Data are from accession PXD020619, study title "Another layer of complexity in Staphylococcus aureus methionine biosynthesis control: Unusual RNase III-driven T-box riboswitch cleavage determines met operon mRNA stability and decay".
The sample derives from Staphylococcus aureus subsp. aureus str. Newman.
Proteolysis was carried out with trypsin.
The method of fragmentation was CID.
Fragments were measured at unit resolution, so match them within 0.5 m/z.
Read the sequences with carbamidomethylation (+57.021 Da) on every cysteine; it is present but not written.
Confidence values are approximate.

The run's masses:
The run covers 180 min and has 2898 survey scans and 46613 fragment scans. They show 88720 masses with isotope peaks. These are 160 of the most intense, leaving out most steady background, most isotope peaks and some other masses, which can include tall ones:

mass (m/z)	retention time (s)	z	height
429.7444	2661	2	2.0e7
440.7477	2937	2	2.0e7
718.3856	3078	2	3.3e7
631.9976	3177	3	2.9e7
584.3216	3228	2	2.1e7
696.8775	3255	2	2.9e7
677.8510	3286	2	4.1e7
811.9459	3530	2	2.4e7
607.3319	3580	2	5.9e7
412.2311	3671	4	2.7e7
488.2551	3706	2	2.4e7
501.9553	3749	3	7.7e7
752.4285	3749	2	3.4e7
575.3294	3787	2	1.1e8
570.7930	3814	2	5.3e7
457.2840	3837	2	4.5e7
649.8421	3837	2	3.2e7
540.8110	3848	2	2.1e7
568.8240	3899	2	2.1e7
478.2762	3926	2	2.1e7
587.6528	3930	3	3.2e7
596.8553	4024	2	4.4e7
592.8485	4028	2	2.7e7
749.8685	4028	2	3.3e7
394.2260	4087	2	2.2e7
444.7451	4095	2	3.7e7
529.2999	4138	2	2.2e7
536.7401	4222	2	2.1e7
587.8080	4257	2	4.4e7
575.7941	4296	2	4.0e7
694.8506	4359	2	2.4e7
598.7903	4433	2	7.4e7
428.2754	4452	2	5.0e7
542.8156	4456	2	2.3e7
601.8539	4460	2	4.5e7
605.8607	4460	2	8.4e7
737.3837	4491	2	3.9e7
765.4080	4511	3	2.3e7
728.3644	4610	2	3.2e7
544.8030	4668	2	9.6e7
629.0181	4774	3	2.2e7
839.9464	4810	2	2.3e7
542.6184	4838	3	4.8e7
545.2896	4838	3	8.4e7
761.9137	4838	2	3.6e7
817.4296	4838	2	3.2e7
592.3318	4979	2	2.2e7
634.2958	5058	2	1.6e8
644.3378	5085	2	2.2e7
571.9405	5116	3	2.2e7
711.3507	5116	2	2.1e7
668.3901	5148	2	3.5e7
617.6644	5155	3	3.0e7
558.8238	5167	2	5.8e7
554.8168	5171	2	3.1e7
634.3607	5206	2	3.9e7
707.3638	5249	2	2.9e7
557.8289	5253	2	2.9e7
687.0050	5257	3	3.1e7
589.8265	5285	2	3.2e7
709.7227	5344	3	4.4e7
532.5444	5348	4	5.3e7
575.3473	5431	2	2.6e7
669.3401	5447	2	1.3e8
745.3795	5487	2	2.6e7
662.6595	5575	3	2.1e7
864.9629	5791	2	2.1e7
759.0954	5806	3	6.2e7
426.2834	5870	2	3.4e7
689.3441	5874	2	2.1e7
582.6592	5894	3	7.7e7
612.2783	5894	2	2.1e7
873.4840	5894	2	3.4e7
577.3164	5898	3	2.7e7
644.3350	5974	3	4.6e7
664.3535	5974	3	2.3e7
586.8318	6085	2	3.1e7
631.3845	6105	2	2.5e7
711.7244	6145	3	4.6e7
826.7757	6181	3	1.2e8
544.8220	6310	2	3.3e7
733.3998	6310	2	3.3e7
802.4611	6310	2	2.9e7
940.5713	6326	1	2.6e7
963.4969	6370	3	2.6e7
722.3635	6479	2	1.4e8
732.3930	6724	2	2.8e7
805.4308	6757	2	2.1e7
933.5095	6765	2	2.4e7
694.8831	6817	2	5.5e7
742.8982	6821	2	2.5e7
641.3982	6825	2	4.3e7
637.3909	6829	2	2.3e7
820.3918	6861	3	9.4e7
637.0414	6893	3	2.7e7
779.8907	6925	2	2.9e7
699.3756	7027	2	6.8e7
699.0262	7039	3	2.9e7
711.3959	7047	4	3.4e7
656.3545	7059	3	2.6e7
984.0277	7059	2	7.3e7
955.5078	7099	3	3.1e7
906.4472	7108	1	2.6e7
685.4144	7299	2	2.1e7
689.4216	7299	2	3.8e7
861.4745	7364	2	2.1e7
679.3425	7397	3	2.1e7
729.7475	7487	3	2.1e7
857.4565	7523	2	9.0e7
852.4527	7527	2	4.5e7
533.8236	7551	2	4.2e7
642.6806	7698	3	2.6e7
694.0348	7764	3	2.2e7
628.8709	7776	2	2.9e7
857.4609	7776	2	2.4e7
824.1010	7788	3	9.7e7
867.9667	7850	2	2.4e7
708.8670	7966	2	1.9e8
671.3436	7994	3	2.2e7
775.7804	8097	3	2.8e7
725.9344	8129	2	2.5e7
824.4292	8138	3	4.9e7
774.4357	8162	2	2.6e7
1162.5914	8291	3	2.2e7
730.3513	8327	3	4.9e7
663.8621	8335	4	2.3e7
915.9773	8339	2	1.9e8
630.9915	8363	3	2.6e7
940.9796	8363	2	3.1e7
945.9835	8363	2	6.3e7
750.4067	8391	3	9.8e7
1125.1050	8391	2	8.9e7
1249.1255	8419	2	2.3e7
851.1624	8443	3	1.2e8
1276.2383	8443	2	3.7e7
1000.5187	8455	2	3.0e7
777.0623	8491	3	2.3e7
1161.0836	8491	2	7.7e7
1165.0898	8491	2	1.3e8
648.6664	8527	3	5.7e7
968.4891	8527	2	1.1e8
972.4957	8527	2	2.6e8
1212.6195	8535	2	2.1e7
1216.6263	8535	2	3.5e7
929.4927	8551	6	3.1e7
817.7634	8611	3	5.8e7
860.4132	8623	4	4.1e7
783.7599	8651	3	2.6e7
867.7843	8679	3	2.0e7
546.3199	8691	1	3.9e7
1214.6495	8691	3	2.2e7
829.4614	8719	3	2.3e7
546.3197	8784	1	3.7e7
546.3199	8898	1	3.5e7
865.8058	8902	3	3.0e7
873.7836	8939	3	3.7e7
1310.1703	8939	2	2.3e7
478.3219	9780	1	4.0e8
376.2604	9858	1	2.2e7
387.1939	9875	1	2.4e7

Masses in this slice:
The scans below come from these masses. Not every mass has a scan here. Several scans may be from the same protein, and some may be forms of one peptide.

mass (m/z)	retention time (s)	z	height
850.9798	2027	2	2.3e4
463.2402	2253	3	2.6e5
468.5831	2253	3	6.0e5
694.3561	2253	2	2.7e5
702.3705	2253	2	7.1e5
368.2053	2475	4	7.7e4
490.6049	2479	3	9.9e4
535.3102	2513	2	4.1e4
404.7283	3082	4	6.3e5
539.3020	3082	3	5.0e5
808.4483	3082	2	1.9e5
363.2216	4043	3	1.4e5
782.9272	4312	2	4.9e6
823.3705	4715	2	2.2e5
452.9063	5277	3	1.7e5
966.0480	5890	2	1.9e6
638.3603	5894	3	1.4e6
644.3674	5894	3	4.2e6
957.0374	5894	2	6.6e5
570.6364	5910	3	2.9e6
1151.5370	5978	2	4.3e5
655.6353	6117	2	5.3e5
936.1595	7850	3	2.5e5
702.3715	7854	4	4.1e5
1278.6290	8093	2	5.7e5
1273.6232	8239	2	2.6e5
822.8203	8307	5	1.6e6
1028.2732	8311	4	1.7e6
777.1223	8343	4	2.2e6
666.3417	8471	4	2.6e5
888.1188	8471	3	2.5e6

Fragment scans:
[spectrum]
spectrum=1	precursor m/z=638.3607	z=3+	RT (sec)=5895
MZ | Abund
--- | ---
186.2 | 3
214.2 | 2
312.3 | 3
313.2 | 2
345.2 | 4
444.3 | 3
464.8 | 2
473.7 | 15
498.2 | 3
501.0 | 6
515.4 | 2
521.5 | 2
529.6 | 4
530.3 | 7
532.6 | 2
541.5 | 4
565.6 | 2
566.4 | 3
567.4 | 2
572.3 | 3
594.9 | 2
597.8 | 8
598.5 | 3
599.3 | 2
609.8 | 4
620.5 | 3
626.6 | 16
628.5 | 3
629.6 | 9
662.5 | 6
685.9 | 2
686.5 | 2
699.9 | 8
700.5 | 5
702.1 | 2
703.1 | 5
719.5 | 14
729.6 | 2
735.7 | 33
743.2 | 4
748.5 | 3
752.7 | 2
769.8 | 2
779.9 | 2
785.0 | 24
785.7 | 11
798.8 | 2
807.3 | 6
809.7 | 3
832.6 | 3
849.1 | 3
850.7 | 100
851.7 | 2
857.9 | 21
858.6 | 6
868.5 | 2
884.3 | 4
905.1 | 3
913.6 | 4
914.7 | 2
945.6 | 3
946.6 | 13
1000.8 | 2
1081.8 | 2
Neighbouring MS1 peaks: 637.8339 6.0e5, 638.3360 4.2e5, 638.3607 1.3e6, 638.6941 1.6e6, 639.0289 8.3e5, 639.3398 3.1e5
Identified fragments: 662.5 y6, 719.5 y7 +G, 832.6 y8 +L, 1000.8 y10 +PA, 501.0 y10²⁺, 699.9 y13²⁺ +LRE, 735.7 y14²⁺ +A, 785.0 y15²⁺ +V, 850.7 y16²⁺ +M, 214.2 b2 +NV, 345.2 b3 +M, 444.3 b4 +V, 628.5 b6 +AL, 913.6 b8 +RE, 541.5 b10²⁺ +PA, 626.6 b12²⁺ +LG, 884.3 b17²⁺, 186.2 a2, 914.7 b8 isotope
Best hit: NVMVALREPALGPTFGIK
Probability correct: 99%
Alternative assignments: -

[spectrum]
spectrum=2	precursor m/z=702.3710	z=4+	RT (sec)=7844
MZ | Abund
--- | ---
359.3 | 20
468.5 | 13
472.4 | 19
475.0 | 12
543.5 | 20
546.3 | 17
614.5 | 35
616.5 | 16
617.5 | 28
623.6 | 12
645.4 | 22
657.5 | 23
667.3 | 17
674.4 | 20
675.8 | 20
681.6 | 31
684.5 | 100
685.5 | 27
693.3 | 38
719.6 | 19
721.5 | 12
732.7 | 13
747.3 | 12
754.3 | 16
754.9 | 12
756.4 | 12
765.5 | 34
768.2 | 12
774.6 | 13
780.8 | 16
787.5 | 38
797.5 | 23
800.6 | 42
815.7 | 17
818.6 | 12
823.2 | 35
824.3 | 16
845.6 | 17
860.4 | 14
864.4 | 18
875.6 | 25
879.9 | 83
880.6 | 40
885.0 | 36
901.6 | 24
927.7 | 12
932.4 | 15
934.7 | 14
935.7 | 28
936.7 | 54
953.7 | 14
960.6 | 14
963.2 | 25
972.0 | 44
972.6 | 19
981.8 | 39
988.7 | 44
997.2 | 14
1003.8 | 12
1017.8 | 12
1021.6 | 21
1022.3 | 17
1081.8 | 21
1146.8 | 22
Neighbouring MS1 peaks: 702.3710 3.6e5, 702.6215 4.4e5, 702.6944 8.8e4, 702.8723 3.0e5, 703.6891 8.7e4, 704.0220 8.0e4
Identified fragments: 546.3 y4, 645.4 y5 +V, 774.6 y6 +E, 845.6 y7 +A, 960.6 y8 +D, 657.5 y11²⁺ +HDT, 787.5 y13²⁺ +FI, 823.2 y14²⁺ +A, 879.9 y15²⁺ +N, 936.7 y16²⁺ +I, 972.0 y17²⁺ +A, 1021.6 y18²⁺ +V, 681.6 y18³⁺, 765.5 b7, 935.7 b9 +VA, 468.5 b9²⁺, 617.5 b12²⁺ +INA, 981.8 b18²⁺, 1081.8 b20²⁺ +AE, 756.4 y6-H2O
Best hit: K(+8.01)FGVEPVVAINAFIHDTDAEVEYVK(+8.01)
Probability correct: 99%
Alternative assignments: -

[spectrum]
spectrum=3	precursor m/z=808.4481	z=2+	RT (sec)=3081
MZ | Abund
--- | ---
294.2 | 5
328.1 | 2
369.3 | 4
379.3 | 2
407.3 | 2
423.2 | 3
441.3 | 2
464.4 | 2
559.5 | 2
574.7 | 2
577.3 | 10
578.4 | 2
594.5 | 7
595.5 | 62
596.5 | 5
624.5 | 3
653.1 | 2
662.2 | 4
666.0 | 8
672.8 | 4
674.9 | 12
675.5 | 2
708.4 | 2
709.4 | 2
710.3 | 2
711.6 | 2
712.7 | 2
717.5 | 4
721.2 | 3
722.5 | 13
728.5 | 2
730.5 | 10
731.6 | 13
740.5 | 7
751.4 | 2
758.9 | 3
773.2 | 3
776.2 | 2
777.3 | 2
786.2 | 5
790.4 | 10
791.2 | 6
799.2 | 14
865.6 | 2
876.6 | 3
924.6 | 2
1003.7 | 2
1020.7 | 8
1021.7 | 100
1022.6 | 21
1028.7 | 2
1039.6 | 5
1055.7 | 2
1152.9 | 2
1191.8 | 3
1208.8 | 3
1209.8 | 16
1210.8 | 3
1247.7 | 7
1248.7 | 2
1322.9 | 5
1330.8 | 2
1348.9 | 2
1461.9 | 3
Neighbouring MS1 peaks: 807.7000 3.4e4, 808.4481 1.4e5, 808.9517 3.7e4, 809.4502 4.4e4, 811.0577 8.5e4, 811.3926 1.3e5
Identified fragments: 369.3 y3 +TLK(+8.01), 595.5 y5 +PE, 876.6 y7 +R(+10.01)D, 1039.6 y8 +Y, 1152.9 y9 +L, 1209.8 y10 +G, 1322.9 y11 +I, 662.2 y11²⁺, 730.5 y12²⁺ +H, 294.2 b3 +VGH, 407.3 b4 +I, 577.3 b6 +GL, 740.5 b7 +Y, 1021.7 b9 +R(+10.01)D, 1247.7 b11 +PE, 1348.9 b12 +T, 674.9 b12²⁺, 1461.9 b13 +L, 731.6 b13²⁺, 1191.8 y10-H2O, 559.5 b6-H2O, 722.5 b7-H2O, 1330.8 b12-H2O, 799.2 precursor-H2O²⁺, 596.5 y5 isotope, 1210.8 y10 isotope, 1248.7 b11 isotope
Best hit: VGHIGLYR(+10.01)DPETLK(+8.01)
Probability correct: 99%
Alternative assignments: -

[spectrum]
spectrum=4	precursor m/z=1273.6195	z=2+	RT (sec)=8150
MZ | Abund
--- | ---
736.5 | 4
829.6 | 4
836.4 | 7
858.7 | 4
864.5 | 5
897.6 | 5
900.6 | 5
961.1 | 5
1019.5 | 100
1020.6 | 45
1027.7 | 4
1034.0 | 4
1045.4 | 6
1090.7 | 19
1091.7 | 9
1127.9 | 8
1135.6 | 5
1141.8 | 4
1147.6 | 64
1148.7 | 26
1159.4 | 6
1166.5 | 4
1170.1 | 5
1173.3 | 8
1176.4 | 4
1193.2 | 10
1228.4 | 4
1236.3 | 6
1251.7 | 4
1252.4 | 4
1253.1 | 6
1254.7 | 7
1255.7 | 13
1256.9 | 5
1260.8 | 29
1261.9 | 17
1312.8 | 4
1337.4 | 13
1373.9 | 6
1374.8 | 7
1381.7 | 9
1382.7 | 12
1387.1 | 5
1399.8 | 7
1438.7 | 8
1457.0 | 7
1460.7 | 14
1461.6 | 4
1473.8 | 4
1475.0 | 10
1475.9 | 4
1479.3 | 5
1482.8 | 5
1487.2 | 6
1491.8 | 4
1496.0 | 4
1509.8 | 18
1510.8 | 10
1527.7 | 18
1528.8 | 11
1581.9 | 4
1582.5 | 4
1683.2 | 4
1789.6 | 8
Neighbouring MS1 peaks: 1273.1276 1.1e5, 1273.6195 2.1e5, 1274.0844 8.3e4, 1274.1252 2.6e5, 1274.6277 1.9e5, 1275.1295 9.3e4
Identified fragments: 1019.5 y9, 1090.7 y10 +A, 1147.6 y11 +G, 1260.8 y12 +L, 1373.9 y13 +L, 1475.0 y14 +T, 1399.8 b12, 1527.7 b14 +GA, 1381.7 b12-H2O, 1382.7 b12-NH3, 1438.7 b13-H2O, 1509.8 b14-H2O, 1020.6 y9 isotope, 1091.7 y10 isotope, 1148.7 y11 isotope, 1261.9 y12 isotope, 1475.9 y14 isotope, 1510.8 b14-H2O isotope, 1528.8 b14 isotope
Best hit: TQYSFSDDQTLLGAPSGFEITIR
Probability correct: 90%
Alternative assignments: -

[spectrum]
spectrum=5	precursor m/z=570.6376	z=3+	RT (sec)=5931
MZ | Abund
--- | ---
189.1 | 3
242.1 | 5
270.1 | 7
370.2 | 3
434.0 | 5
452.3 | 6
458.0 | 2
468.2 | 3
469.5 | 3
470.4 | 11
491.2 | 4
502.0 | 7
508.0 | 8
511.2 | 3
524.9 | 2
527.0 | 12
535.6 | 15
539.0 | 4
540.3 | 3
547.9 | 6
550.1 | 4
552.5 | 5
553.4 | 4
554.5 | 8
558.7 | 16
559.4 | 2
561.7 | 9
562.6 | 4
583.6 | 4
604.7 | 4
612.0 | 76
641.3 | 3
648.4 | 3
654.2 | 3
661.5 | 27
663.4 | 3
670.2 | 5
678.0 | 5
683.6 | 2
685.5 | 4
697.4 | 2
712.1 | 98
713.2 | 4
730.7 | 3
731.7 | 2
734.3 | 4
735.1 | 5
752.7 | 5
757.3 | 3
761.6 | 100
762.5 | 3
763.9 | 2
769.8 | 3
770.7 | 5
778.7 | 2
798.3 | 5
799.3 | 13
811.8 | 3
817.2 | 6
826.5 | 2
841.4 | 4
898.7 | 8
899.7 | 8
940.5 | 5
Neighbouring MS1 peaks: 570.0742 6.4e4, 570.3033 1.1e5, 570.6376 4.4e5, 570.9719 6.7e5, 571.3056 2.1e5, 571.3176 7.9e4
Identified fragments: 511.2 y4, 648.4 y5 +H, 527.0 y9²⁺, 612.0 y11²⁺ +GL, 661.5 y12²⁺ +V, 712.1 y13²⁺ +T, 761.6 y14²⁺ +V, 508.0 y14³⁺, 189.1 b2 +ST, 470.4 b5-H2O
Best hit: STVTVGLADAFHELNK(+8.01)
Probability correct: 99%
Alternative assignments: -

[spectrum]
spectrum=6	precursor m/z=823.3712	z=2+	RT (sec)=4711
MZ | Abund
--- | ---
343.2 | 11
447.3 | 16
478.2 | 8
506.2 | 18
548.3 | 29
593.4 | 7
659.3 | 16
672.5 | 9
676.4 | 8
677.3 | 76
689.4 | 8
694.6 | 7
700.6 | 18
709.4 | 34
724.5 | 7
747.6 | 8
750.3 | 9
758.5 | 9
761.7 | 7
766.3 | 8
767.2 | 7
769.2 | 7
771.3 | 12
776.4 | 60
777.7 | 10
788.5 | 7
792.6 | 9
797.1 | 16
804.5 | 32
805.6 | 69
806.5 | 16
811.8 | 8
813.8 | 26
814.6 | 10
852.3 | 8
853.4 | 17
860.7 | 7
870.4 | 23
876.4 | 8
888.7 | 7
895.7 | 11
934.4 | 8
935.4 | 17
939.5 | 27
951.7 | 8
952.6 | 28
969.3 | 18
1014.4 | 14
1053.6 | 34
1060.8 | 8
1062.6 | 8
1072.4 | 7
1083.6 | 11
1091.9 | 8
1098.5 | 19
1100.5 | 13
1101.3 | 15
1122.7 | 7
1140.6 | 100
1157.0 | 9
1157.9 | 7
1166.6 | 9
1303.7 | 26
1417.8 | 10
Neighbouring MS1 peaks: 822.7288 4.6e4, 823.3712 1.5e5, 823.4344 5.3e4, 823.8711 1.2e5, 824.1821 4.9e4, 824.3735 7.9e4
Identified fragments: 447.3 y4, 548.3 y5 +T, 677.3 y6 +E, 776.4 y7 +V, 939.5 y8 +Y, 1053.6 y9 +N, 1140.6 y10 +S, 1303.7 y11 +Y, 1417.8 y12 +N, 709.4 y12²⁺, 343.2 b3 +DLN, 506.2 b4 +Y, 593.4 b5 +S, 870.4 b7 +NY, 969.3 b8 +V, 1098.5 b9 +E, 659.3 y6-H2O, 689.4 b6-H2O, 852.3 b7-H2O, 853.4 b7-NH3, 478.2 a4
Best hit: DLNYSNYVETGNEK
Probability correct: 99%
Alternative assignments: -

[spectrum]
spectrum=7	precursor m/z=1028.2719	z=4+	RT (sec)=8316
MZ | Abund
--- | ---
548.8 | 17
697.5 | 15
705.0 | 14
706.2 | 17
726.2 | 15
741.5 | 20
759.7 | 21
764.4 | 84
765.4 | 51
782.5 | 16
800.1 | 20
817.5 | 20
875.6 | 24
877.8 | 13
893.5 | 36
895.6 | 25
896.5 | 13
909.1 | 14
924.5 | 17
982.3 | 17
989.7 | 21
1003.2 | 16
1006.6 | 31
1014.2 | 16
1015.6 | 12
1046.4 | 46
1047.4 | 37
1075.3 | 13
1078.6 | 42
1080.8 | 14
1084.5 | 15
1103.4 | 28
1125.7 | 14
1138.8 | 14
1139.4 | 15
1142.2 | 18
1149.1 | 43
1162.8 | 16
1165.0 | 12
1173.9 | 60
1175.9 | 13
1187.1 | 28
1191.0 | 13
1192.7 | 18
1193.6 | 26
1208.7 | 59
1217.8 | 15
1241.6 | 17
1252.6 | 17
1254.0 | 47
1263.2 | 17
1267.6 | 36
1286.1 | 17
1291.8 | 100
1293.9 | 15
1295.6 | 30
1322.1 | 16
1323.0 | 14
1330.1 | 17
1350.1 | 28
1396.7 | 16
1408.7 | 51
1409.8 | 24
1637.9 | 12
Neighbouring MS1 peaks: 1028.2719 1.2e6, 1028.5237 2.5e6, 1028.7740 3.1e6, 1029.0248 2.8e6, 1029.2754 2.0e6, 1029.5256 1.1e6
Identified fragments: 764.4 y6, 893.5 y7 +E, 1006.6 y8 +L, 1192.7 y10 +DA, 1408.7 y12 +SE, 705.0 y12²⁺, 1254.0 y35³⁺, 1291.8 y36³⁺ +L, 782.5 b7, 895.6 b8 +I, 1208.7 b11 +ANQ, 1295.6 b12 +S, 1396.7 b13 +T, 1637.9 b15 +LQ, 1046.4 b19²⁺, 1173.9 b22²⁺ +IAA, 1149.1 y32³⁺ or b33³⁺, 765.4 y6 isotope, 896.5 b8 isotope, 1409.8 y12 isotope
Best hit: THLSDLDIANQSTLQPIKDIAASVGISEDALEPYGHYK
Probability correct: 99%
Alternative assignments: -

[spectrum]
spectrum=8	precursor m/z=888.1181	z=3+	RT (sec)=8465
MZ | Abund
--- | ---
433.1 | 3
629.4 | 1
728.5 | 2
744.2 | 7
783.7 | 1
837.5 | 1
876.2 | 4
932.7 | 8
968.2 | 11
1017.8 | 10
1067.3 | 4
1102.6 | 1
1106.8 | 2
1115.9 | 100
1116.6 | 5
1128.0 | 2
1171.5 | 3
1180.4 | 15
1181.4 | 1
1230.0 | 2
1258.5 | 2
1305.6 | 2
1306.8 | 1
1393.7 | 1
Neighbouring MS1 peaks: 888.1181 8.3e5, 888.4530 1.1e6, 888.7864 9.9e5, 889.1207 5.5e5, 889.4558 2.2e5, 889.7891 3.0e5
Identified fragments: 837.5 y7, 1305.6 y11, 876.2 y15²⁺, 932.7 y16²⁺ +I, 968.2 y17²⁺ +A, 1017.8 y18²⁺ +V, 1067.3 y19²⁺ +V, 1115.9 y20²⁺ +P, 744.2 y20³⁺, 1180.4 y21²⁺ +E, 433.1 b4, 629.4 b6 +PV, 728.5 b7 +V, 1306.8 y11 isotope
Best hit: FGVEPVVAINAFIHDTDAEVEYVK
Probability correct: 99%
Alternative assignments: -

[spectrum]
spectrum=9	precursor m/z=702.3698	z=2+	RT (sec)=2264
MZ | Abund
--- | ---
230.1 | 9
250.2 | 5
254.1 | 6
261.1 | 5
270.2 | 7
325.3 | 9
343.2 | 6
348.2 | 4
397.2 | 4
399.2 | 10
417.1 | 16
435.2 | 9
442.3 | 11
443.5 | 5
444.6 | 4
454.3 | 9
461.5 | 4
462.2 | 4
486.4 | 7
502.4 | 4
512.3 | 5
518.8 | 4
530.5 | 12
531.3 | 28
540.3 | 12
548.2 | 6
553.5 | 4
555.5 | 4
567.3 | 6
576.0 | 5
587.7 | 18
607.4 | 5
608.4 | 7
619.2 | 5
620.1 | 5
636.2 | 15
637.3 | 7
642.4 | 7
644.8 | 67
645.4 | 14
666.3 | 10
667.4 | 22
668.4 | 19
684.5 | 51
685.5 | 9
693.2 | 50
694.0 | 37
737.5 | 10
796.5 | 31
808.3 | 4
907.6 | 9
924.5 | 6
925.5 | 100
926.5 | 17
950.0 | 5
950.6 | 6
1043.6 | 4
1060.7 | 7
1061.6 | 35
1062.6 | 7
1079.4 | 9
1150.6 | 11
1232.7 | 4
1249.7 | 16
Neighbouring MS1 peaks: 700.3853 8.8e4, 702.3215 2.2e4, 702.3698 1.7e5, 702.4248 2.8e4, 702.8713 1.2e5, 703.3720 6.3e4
Identified fragments: 254.1 y2 +VK(+8.01), 325.3 y3 +A, 454.3 y4 +E, 553.5 y5 +V, 667.4 y6 +N, 796.5 y7 +E, 399.2 y7²⁺, 925.5 y8 +E, 1061.6 y9 +K(+8.01), 587.7 y10²⁺ +L, 644.8 y11²⁺ +N, 230.1 b2 +DN, 343.2 b3 +L, 608.4 b5 +K(+8.01)E, 737.5 b6 +E, 950.6 b8 +NV, 1079.4 b9 +E, 540.3 b9²⁺, 1150.6 b10 +A, 1249.7 b11 +V, 907.6 y8-H2O, 1043.6 y9-H2O, 462.2 b4-NH3, 1232.7 b11-NH3, 531.3 y9²⁺ or b9-H2O²⁺, 693.2 precursor-H2O²⁺, 926.5 y8 isotope
Best hit: DNLK(+8.01)EENVEAVK(+8.01)
Probability correct: 99%
Alternative assignments: -

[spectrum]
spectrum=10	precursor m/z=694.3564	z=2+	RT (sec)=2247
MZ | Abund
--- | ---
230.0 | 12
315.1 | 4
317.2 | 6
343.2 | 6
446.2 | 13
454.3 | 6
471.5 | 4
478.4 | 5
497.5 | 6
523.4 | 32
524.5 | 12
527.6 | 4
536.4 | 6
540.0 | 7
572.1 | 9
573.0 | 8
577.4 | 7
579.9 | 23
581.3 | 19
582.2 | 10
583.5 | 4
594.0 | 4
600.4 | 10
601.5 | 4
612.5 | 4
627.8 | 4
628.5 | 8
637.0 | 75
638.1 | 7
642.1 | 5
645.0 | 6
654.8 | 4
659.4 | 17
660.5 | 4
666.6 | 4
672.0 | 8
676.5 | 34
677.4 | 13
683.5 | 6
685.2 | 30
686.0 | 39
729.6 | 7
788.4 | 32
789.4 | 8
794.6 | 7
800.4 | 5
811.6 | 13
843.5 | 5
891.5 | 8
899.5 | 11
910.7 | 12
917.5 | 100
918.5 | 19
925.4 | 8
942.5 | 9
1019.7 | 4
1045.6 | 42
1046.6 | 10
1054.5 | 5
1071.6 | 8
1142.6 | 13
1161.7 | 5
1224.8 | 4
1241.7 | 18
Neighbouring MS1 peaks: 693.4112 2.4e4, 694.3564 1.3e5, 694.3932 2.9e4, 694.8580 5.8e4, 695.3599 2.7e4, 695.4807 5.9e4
Compared with scan 9, this peptide measures about 16.03 Da lighter. Shared peaks include scan 9's b2 and b3. Shifted by that mass, divided by the ion's charge: that scan's y9 to 1045.6, y10²⁺ to 579.9, y11²⁺ to 637.0.
Identified fragments: 317.2 y3 +AVK, 446.2 y4 +E, 659.4 y6 +NV, 788.4 y7 +E, 917.5 y8 +E, 1045.6 y9 +K, 523.4 y9²⁺, 579.9 y10²⁺ +L, 637.0 y11²⁺ +N, 230.0 b2 +DN, 343.2 b3 +L, 471.5 b4 +K, 600.4 b5 +E, 843.5 b7 +EN, 942.5 b8 +V, 1071.6 b9 +E, 1142.6 b10 +A, 572.1 b10²⁺, 1241.7 b11 +V, 899.5 y8-H2O, 454.3 b4-NH3, 583.5 b5-NH3, 925.4 b8-NH3, 1054.5 b9-NH3, 1224.8 b11-NH3, 315.1 a3, 685.2 precursor-H2O²⁺, 601.5 b5 isotope, 660.5 y6 isotope, 789.4 y7 isotope, 918.5 y8 isotope, 1046.6 y9 isotope
Best hit: DNLKEENVEAVK
Probability correct: 99%
Alternative assignments: -

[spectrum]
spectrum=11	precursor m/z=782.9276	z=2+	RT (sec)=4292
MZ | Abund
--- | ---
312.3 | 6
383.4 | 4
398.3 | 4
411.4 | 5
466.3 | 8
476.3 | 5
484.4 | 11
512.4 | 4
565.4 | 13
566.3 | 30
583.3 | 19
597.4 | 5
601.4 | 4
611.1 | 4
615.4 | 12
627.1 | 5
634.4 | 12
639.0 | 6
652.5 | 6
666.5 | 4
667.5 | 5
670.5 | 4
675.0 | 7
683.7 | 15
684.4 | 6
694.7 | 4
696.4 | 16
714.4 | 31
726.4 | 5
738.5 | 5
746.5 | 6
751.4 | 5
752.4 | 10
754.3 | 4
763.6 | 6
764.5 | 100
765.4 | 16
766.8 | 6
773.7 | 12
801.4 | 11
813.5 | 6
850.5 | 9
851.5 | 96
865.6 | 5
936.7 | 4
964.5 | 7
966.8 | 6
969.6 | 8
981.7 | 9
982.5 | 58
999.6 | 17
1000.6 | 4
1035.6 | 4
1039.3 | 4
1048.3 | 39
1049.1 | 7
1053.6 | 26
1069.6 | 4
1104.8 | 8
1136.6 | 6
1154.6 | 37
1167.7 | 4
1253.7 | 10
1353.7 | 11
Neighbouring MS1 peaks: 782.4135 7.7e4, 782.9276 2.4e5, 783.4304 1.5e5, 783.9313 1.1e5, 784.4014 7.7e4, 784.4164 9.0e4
Identified fragments: 398.3 y4, 566.3 y6 +PA, 667.5 y7 +T, 764.5 y8 +P, 851.5 y9 +S, 982.5 y10 +M, 1053.6 y11 +A, 1154.6 y12 +T, 1253.7 y13 +V, 312.3 b3 +VVL, 411.4 b4 +V, 512.4 b5 +T, 583.3 b6 +A, 714.4 b7 +M, 801.4 b8 +S, 999.6 b10 +PT, 1167.7 b12 +PA, 1353.7 b14 +GE, 746.5 y8-H2O, 964.5 y10-H2O, 1035.6 y11-H2O, 1136.6 y12-H2O, 565.4 b6-H2O, 696.4 b7-H2O, 981.7 b10-H2O, 383.4 a4, 484.4 a5, 773.7 precursor-H2O²⁺, 765.4 y8 isotope, 1000.6 b10 isotope
Best hit: VVLVTAMSPTPAGEGK(+8.01)
Probability correct: 99%
Alternative assignments: -

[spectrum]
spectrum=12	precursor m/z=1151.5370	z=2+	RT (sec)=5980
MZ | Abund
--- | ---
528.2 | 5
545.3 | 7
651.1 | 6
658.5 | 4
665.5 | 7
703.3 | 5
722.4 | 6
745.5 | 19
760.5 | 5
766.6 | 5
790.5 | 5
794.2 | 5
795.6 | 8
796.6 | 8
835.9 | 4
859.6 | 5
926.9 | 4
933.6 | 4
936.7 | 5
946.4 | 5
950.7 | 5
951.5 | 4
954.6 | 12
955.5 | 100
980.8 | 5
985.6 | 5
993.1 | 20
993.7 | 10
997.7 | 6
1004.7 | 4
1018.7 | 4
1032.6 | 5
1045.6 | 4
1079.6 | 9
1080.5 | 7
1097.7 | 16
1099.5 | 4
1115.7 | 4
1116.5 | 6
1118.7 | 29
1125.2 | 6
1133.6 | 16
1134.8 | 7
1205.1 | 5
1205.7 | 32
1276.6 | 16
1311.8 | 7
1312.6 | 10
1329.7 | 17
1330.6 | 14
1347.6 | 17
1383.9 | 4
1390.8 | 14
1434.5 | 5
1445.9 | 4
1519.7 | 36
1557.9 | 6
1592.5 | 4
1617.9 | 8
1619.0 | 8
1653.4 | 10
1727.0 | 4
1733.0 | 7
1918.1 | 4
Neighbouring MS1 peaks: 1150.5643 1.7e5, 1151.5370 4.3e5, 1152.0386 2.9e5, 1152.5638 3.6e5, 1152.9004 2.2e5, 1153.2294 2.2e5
Identified fragments: 545.3 y4, 658.5 y5 +I, 745.5 y6 +S, 955.5 y8 +PL, 1118.7 y9 +Y, 1205.7 y10 +S, 1276.6 y11 +A, 1390.8 y12 +N, 1519.7 y13 +E, 760.5 y13²⁺, 1733.0 y15 +NV, 1097.7 b10, 1347.6 b12 +SY, 1557.9 b14 +PL, 1918.1 b17 +SIC, 766.6 b7-NH3, 1079.6 b10-H2O, 1329.7 b12-H2O
Best hit: TFYGTNVENASYPLSICAER(+10.01)
Probability correct: 99%
Alternative assignments: -

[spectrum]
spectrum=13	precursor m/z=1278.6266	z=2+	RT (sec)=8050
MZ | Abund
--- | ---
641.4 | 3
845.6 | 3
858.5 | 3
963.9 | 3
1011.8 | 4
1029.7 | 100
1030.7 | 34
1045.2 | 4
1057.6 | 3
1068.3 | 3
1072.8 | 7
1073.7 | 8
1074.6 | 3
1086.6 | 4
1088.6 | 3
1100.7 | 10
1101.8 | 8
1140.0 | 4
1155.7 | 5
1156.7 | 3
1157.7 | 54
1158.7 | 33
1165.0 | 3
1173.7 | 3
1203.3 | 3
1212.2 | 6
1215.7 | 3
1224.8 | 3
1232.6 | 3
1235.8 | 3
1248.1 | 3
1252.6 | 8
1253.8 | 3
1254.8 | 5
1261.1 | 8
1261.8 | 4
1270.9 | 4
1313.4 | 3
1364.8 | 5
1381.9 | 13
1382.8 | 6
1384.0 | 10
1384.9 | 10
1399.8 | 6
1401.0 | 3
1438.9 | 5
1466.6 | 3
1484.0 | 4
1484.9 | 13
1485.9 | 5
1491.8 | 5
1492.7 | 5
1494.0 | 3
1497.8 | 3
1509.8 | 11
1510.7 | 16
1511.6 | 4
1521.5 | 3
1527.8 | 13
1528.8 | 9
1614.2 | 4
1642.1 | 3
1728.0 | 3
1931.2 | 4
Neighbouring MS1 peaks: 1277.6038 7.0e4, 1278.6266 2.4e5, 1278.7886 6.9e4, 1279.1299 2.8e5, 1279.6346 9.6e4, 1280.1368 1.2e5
Relative to scan 4, this peptide measures about 10.01 Da heavier. Recurring here: that scan's b12 and b14. Moved by the same mass: scan 4's y9 to 1029.7, y10 to 1100.7, y11 to 1157.7, y12 to 1270.9, y13 to 1384.0.
Identified fragments: 641.4 y5, 845.6 y7 +GF, 1029.7 y9 +PS, 1100.7 y10 +A, 1157.7 y11 +G, 1270.9 y12 +L, 1384.0 y13 +L, 1484.9 y14 +T, 1728.0 y16 +DQ, 1173.7 b10, 1399.8 b12 +LL, 1527.8 b14 +GA, 1073.7 y20-H2O²⁺, 1438.9 b13-H2O, 1509.8 b14-H2O, 1510.7 b14-NH3, 1030.7 y9 isotope, 1101.8 y10 isotope, 1158.7 y11 isotope, 1384.9 y13 isotope, 1485.9 y14 isotope, 1511.6 b14-NH3 isotope, 1528.8 b14 isotope
Best hit: TQYSFSDDQTLLGAPSGFEITIR(+10.01)
Probability correct: 90%
Alternative assignments: -

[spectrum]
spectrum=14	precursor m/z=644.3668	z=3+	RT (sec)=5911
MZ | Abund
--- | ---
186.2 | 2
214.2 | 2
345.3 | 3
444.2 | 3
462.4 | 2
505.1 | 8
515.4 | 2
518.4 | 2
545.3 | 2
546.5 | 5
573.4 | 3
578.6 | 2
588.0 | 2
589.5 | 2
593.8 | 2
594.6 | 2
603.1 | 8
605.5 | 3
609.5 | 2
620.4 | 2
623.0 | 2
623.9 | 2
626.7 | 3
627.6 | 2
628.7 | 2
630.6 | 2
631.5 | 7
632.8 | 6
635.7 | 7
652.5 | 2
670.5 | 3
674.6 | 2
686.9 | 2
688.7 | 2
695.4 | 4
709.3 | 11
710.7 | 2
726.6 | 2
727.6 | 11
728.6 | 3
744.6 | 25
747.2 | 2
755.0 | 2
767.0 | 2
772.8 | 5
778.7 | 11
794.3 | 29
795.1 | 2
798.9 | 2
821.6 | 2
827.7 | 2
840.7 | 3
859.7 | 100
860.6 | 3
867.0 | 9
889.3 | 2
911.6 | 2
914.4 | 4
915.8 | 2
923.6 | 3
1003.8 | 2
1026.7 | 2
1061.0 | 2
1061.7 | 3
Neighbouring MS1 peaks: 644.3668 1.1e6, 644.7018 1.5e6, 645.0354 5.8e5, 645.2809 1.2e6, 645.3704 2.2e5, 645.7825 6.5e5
Against scan 1, the neutral mass is about 18.02 Da heavier. Shared peaks include scan 1's b2, b3 and b4. Shifted by that mass, divided by the ion's charge: that scan's y13²⁺ to 709.3, y14²⁺ to 744.6, y15²⁺ to 794.3, y16²⁺ to 859.7.
Identified fragments: 573.4 y5, 670.5 y6 +P, 727.6 y7 +G, 840.7 y8 +L, 505.1 y10²⁺ +PA, 709.3 y13²⁺ +LR(+10.01)E, 744.6 y14²⁺ +A, 794.3 y15²⁺ +V, 859.7 y16²⁺ +M, 214.2 b2 +NV, 345.3 b3 +M, 444.2 b4 +V, 923.6 b8, 462.4 b8²⁺, 546.5 b10²⁺ +PA, 603.1 b11²⁺ +L, 631.5 b12²⁺ +G, 728.6 y7 isotope
Best hit: NVMVALR(+10.01)EPALGPTFGIK(+8.01)
Probability correct: 99%
Alternative assignments: -

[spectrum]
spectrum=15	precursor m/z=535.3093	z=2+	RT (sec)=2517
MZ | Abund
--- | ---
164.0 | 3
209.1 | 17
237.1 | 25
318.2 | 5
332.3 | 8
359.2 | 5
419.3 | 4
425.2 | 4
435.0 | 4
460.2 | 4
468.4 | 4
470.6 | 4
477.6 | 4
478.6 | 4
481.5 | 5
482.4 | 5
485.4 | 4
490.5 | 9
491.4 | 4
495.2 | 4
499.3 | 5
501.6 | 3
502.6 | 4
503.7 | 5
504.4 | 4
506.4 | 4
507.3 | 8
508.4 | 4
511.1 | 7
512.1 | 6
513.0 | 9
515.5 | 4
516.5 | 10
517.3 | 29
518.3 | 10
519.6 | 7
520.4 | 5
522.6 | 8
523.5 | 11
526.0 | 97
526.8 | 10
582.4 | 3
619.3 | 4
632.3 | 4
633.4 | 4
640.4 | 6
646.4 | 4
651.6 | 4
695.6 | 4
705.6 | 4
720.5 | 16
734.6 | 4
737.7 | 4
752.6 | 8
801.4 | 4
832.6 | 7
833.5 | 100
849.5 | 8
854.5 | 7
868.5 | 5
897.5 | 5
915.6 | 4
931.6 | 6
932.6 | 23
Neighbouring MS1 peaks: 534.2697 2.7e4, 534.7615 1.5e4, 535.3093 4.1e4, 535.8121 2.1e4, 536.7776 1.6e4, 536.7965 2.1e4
Identified fragments: 318.2 y2 +YK(+8.01), 419.3 y3 +T, 720.5 y6 +TSI, 833.5 y7 +L, 932.6 y8 +V, 237.1 b2 +HV, 651.6 b6, 752.6 b7 +T, 332.3 b3-H2O, 897.5 b8-H2O, 209.1 a2, 526.0 precursor-H2O²⁺
Best hit: HVLTSITYK(+8.01)
Probability correct: 99%
Alternative assignments: -

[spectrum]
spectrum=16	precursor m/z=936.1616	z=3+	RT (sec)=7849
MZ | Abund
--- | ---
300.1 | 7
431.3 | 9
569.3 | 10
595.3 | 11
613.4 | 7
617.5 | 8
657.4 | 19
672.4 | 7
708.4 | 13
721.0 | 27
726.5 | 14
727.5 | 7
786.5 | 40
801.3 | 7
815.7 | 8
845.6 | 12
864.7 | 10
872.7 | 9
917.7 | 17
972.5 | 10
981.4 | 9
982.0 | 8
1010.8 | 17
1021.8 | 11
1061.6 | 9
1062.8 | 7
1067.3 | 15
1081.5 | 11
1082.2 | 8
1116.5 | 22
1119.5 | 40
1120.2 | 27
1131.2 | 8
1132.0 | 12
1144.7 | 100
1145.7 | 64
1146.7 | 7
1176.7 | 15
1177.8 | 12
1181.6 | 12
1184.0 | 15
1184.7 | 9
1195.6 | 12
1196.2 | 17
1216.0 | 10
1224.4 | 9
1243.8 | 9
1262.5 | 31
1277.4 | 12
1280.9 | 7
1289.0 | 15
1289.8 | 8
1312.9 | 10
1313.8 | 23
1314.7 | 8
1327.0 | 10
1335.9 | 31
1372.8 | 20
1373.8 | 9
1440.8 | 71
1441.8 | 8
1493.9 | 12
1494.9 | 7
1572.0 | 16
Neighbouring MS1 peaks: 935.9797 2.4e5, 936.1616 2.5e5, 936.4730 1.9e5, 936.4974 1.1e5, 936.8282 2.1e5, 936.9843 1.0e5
Same neutral mass as scan 2, in a different charge state and at about the same time. Shared peaks include that scan's b12²⁺, b20²⁺, y7, y11²⁺ and y18²⁺.
Identified fragments: 845.6 y7, 1061.6 y9 +TD, 1176.7 y10 +D, 1313.8 y11 +H, 657.4 y11²⁺, 1021.8 y18²⁺, 1119.5 y20²⁺ +PV, 1184.0 y21²⁺ +E, 1262.5 y23²⁺ +GV, 1335.9 y24²⁺ +F, 569.3 b5, 864.7 b8 +PVV, 617.5 b12²⁺, 1493.9 b14 +FI, 1081.5 b20²⁺, 1131.2 b21²⁺ +V, 1195.6 b22²⁺ +E, 1277.4 b23²⁺ +Y, 917.7 b9-H2O, 1144.7 b11-H2O, 1327.0 b24²⁺ or y24-H2O²⁺, 1062.8 y9 isotope, 1145.7 b11-H2O isotope, 1177.8 y10 isotope, 1314.7 y11 isotope, 1494.9 b14 isotope
Best hit: K(+8.01)FGVEPVVAINAFIHDTDAEVEYVK(+8.01)
Probability correct: 99%
Alternative assignments: -

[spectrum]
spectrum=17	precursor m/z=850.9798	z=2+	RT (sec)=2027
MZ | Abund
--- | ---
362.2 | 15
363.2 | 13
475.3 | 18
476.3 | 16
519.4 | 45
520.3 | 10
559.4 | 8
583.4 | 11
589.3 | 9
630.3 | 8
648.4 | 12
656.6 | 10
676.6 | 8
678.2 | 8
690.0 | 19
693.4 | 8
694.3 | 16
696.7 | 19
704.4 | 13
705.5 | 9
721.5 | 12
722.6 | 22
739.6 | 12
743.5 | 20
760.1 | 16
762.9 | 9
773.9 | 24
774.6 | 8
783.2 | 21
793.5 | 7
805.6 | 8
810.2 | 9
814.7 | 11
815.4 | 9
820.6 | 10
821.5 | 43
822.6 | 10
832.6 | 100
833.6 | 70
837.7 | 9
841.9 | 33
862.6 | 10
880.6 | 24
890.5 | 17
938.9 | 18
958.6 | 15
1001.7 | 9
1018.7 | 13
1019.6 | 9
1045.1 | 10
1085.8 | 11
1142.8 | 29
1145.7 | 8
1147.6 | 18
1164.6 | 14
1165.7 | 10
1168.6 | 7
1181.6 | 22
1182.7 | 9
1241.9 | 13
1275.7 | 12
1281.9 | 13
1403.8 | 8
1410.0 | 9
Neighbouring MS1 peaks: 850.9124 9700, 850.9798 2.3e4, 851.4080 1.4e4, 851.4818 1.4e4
Identified fragments: 743.5 y6, 880.6 y7 +H, 1142.8 y9 +FD, 1241.9 y10 +V, 690.0 y11²⁺ +H, 739.6 y12²⁺ +V, 559.4 b5, 821.5 b7 +FD, 958.6 b8 +H, 1168.6 b10 +PL, 1281.9 b11 +I, 1410.0 b12 +Q, 519.4 b9-H2O²⁺, 793.5 a7, 841.9 precursor-H2O²⁺, 822.6 b7 isotope
Best hit: SK(+8.01)VHVFDHPLIQHK(+8.01)
Probability correct: 99%
Alternative assignments: -

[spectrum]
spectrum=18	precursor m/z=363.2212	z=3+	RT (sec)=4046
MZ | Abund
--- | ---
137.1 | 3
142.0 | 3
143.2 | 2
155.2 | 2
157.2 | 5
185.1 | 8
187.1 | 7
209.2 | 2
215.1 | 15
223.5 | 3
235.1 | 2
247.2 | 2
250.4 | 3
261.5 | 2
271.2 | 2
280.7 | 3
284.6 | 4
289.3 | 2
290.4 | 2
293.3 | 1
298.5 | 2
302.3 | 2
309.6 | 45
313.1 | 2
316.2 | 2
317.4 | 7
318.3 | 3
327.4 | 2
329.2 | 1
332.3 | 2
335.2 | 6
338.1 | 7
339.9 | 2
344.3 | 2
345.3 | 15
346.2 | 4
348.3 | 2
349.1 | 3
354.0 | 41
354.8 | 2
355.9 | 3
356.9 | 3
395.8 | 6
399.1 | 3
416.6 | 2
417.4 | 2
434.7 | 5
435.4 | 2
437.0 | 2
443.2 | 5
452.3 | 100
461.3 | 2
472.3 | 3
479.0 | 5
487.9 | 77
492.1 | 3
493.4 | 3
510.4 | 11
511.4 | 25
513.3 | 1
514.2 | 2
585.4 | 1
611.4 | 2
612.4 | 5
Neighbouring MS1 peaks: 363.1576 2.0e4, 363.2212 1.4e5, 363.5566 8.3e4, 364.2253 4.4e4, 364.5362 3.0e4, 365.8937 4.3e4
Identified fragments: 461.3 y3 +WKK, 345.3 y5²⁺ +EV, 452.3 y7²⁺ +LT, 487.9 y8²⁺ +A, 185.1 b2 +IA, 510.4 b5-H2O
Best hit: IALTEVWKK
Probability correct: 99%
Alternative assignments: -

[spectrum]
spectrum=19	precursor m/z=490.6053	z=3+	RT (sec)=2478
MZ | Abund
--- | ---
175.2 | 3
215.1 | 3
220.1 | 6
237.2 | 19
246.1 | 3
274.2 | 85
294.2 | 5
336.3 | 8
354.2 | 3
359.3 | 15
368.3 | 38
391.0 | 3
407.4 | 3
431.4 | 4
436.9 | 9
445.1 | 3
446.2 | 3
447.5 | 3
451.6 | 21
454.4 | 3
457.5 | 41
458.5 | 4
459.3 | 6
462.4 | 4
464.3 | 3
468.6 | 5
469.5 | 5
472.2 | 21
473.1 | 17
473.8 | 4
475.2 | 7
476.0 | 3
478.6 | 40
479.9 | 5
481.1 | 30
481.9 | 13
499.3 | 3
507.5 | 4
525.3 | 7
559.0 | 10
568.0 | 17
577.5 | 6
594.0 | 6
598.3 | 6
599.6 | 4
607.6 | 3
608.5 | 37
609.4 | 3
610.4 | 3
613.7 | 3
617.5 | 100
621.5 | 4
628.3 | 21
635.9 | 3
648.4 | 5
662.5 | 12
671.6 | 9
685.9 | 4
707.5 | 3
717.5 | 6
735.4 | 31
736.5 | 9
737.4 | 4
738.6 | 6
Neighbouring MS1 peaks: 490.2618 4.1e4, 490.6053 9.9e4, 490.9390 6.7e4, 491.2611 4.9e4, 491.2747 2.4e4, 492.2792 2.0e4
Identified fragments: 525.3 y4, 436.9 y7²⁺ +HPL, 568.0 y9²⁺ +FD, 617.5 y10²⁺ +V, 237.2 b2 +VH, 336.3 b3 +V, 598.3 b5 +FD, 662.5 b11²⁺, 559.0 y9-H2O²⁺, 608.5 y10-H2O²⁺, 359.3 b6-H2O²⁺ or y6-H2O²⁺, 368.3 y6²⁺ or b6²⁺, 735.4 y6 or b6
Best hit: VHVFDHPLIQHK
Probability correct: 99%
Alternative assignments: -

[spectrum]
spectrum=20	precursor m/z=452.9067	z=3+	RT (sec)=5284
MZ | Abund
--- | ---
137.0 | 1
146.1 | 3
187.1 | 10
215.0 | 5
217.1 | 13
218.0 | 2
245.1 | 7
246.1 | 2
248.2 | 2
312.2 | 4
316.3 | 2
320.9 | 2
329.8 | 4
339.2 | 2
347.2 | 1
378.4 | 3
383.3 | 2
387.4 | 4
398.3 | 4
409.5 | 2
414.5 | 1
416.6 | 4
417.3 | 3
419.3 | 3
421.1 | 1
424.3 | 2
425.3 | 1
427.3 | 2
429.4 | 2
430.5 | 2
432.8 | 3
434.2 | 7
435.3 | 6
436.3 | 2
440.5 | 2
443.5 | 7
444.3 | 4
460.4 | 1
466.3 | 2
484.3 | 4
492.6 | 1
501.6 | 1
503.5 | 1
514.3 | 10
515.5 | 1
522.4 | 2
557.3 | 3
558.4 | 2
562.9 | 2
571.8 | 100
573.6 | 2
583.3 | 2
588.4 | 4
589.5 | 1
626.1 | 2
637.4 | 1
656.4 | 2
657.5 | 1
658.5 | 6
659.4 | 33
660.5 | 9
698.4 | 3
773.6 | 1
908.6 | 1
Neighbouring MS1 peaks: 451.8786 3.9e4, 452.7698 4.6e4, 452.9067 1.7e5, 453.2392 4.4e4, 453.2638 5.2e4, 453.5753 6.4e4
Identified fragments: 383.3 y7²⁺, 432.8 y8²⁺ +V, 514.3 y9²⁺ +Y, 571.8 y10²⁺ +D, 215.0 b2 +DV, 312.2 b3-H2O, 187.1 a2
Best hit: DVDYVFHAAALK(+8.01)
Probability correct: 40%
Alternative assignments: anything else (60%)

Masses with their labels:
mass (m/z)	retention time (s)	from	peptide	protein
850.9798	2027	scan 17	SK(+8.01)VHVFDHPLIQHK(+8.01)	upp
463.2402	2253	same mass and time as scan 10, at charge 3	DNLKEENVEAVK	fhs
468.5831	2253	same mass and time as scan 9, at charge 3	DNLK(+8.01)EENVEAVK(+8.01)	fhs
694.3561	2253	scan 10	DNLKEENVEAVK	fhs
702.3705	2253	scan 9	DNLK(+8.01)EENVEAVK(+8.01)	fhs
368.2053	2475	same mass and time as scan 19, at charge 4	VHVFDHPLIQHK	upp
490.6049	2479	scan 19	VHVFDHPLIQHK	upp
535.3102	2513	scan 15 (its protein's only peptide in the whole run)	HVLTSITYK(+8.01)	Uncharacterized protein (A0A0H3KIQ0) (rests on one peptide)
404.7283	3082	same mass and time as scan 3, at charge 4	VGHIGLYR(+10.01)DPETLK(+8.01)	upp
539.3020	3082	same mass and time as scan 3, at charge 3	VGHIGLYR(+10.01)DPETLK(+8.01)	upp
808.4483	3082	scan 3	VGHIGLYR(+10.01)DPETLK(+8.01)	upp
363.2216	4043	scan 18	IALTEVWKK	fhs
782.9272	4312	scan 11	VVLVTAMSPTPAGEGK(+8.01)	fhs
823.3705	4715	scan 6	DLNYSNYVETGNEK	capE
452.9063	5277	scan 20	DVDYVFHAAALK(+8.01) (only a guess)	capE, if the peptide is right
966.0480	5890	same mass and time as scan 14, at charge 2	NVMVALR(+10.01)EPALGPTFGIK(+8.01)	fhs
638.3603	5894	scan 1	NVMVALREPALGPTFGIK	fhs
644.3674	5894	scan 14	NVMVALR(+10.01)EPALGPTFGIK(+8.01)	fhs
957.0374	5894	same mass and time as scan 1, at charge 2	NVMVALREPALGPTFGIK	fhs
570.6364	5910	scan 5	STVTVGLADAFHELNK(+8.01)	fhs
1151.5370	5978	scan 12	TFYGTNVENASYPLSICAER(+10.01)	Cytidine deaminase (A0A0H3K8E4)
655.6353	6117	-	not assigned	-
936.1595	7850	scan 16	K(+8.01)FGVEPVVAINAFIHDTDAEVEYVK(+8.01)	fhs
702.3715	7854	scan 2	K(+8.01)FGVEPVVAINAFIHDTDAEVEYVK(+8.01)	fhs
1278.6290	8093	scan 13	TQYSFSDDQTLLGAPSGFEITIR(+10.01)	fhs
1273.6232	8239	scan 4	TQYSFSDDQTLLGAPSGFEITIR	fhs
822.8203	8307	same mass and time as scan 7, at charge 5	THLSDLDIANQSTLQPIKDIAASVGISEDALEPYGHYK	fhs
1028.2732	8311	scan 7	THLSDLDIANQSTLQPIKDIAASVGISEDALEPYGHYK	fhs
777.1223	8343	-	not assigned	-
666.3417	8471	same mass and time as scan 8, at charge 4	FGVEPVVAINAFIHDTDAEVEYVK	fhs
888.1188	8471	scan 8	FGVEPVVAINAFIHDTDAEVEYVK	fhs

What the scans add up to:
- Scans 1, 2, 4, 5, 7, 8, 9, 10, 11, 13, 14, 16 and 18: 9 peptides of Formate--tetrahydrofolate ligase (fhs, A6QHR5). These scans cover residues 2-39, 56-105, 343-354, 369-393, 403-411 and 488-510 of its 555 residues.
- Scans 3, 17 and 19: 3 peptides of Uracil phosphoribosyltransferase (upp, A6QIV6). These scans cover residues 2-15 and 97-110 of its 209 residues.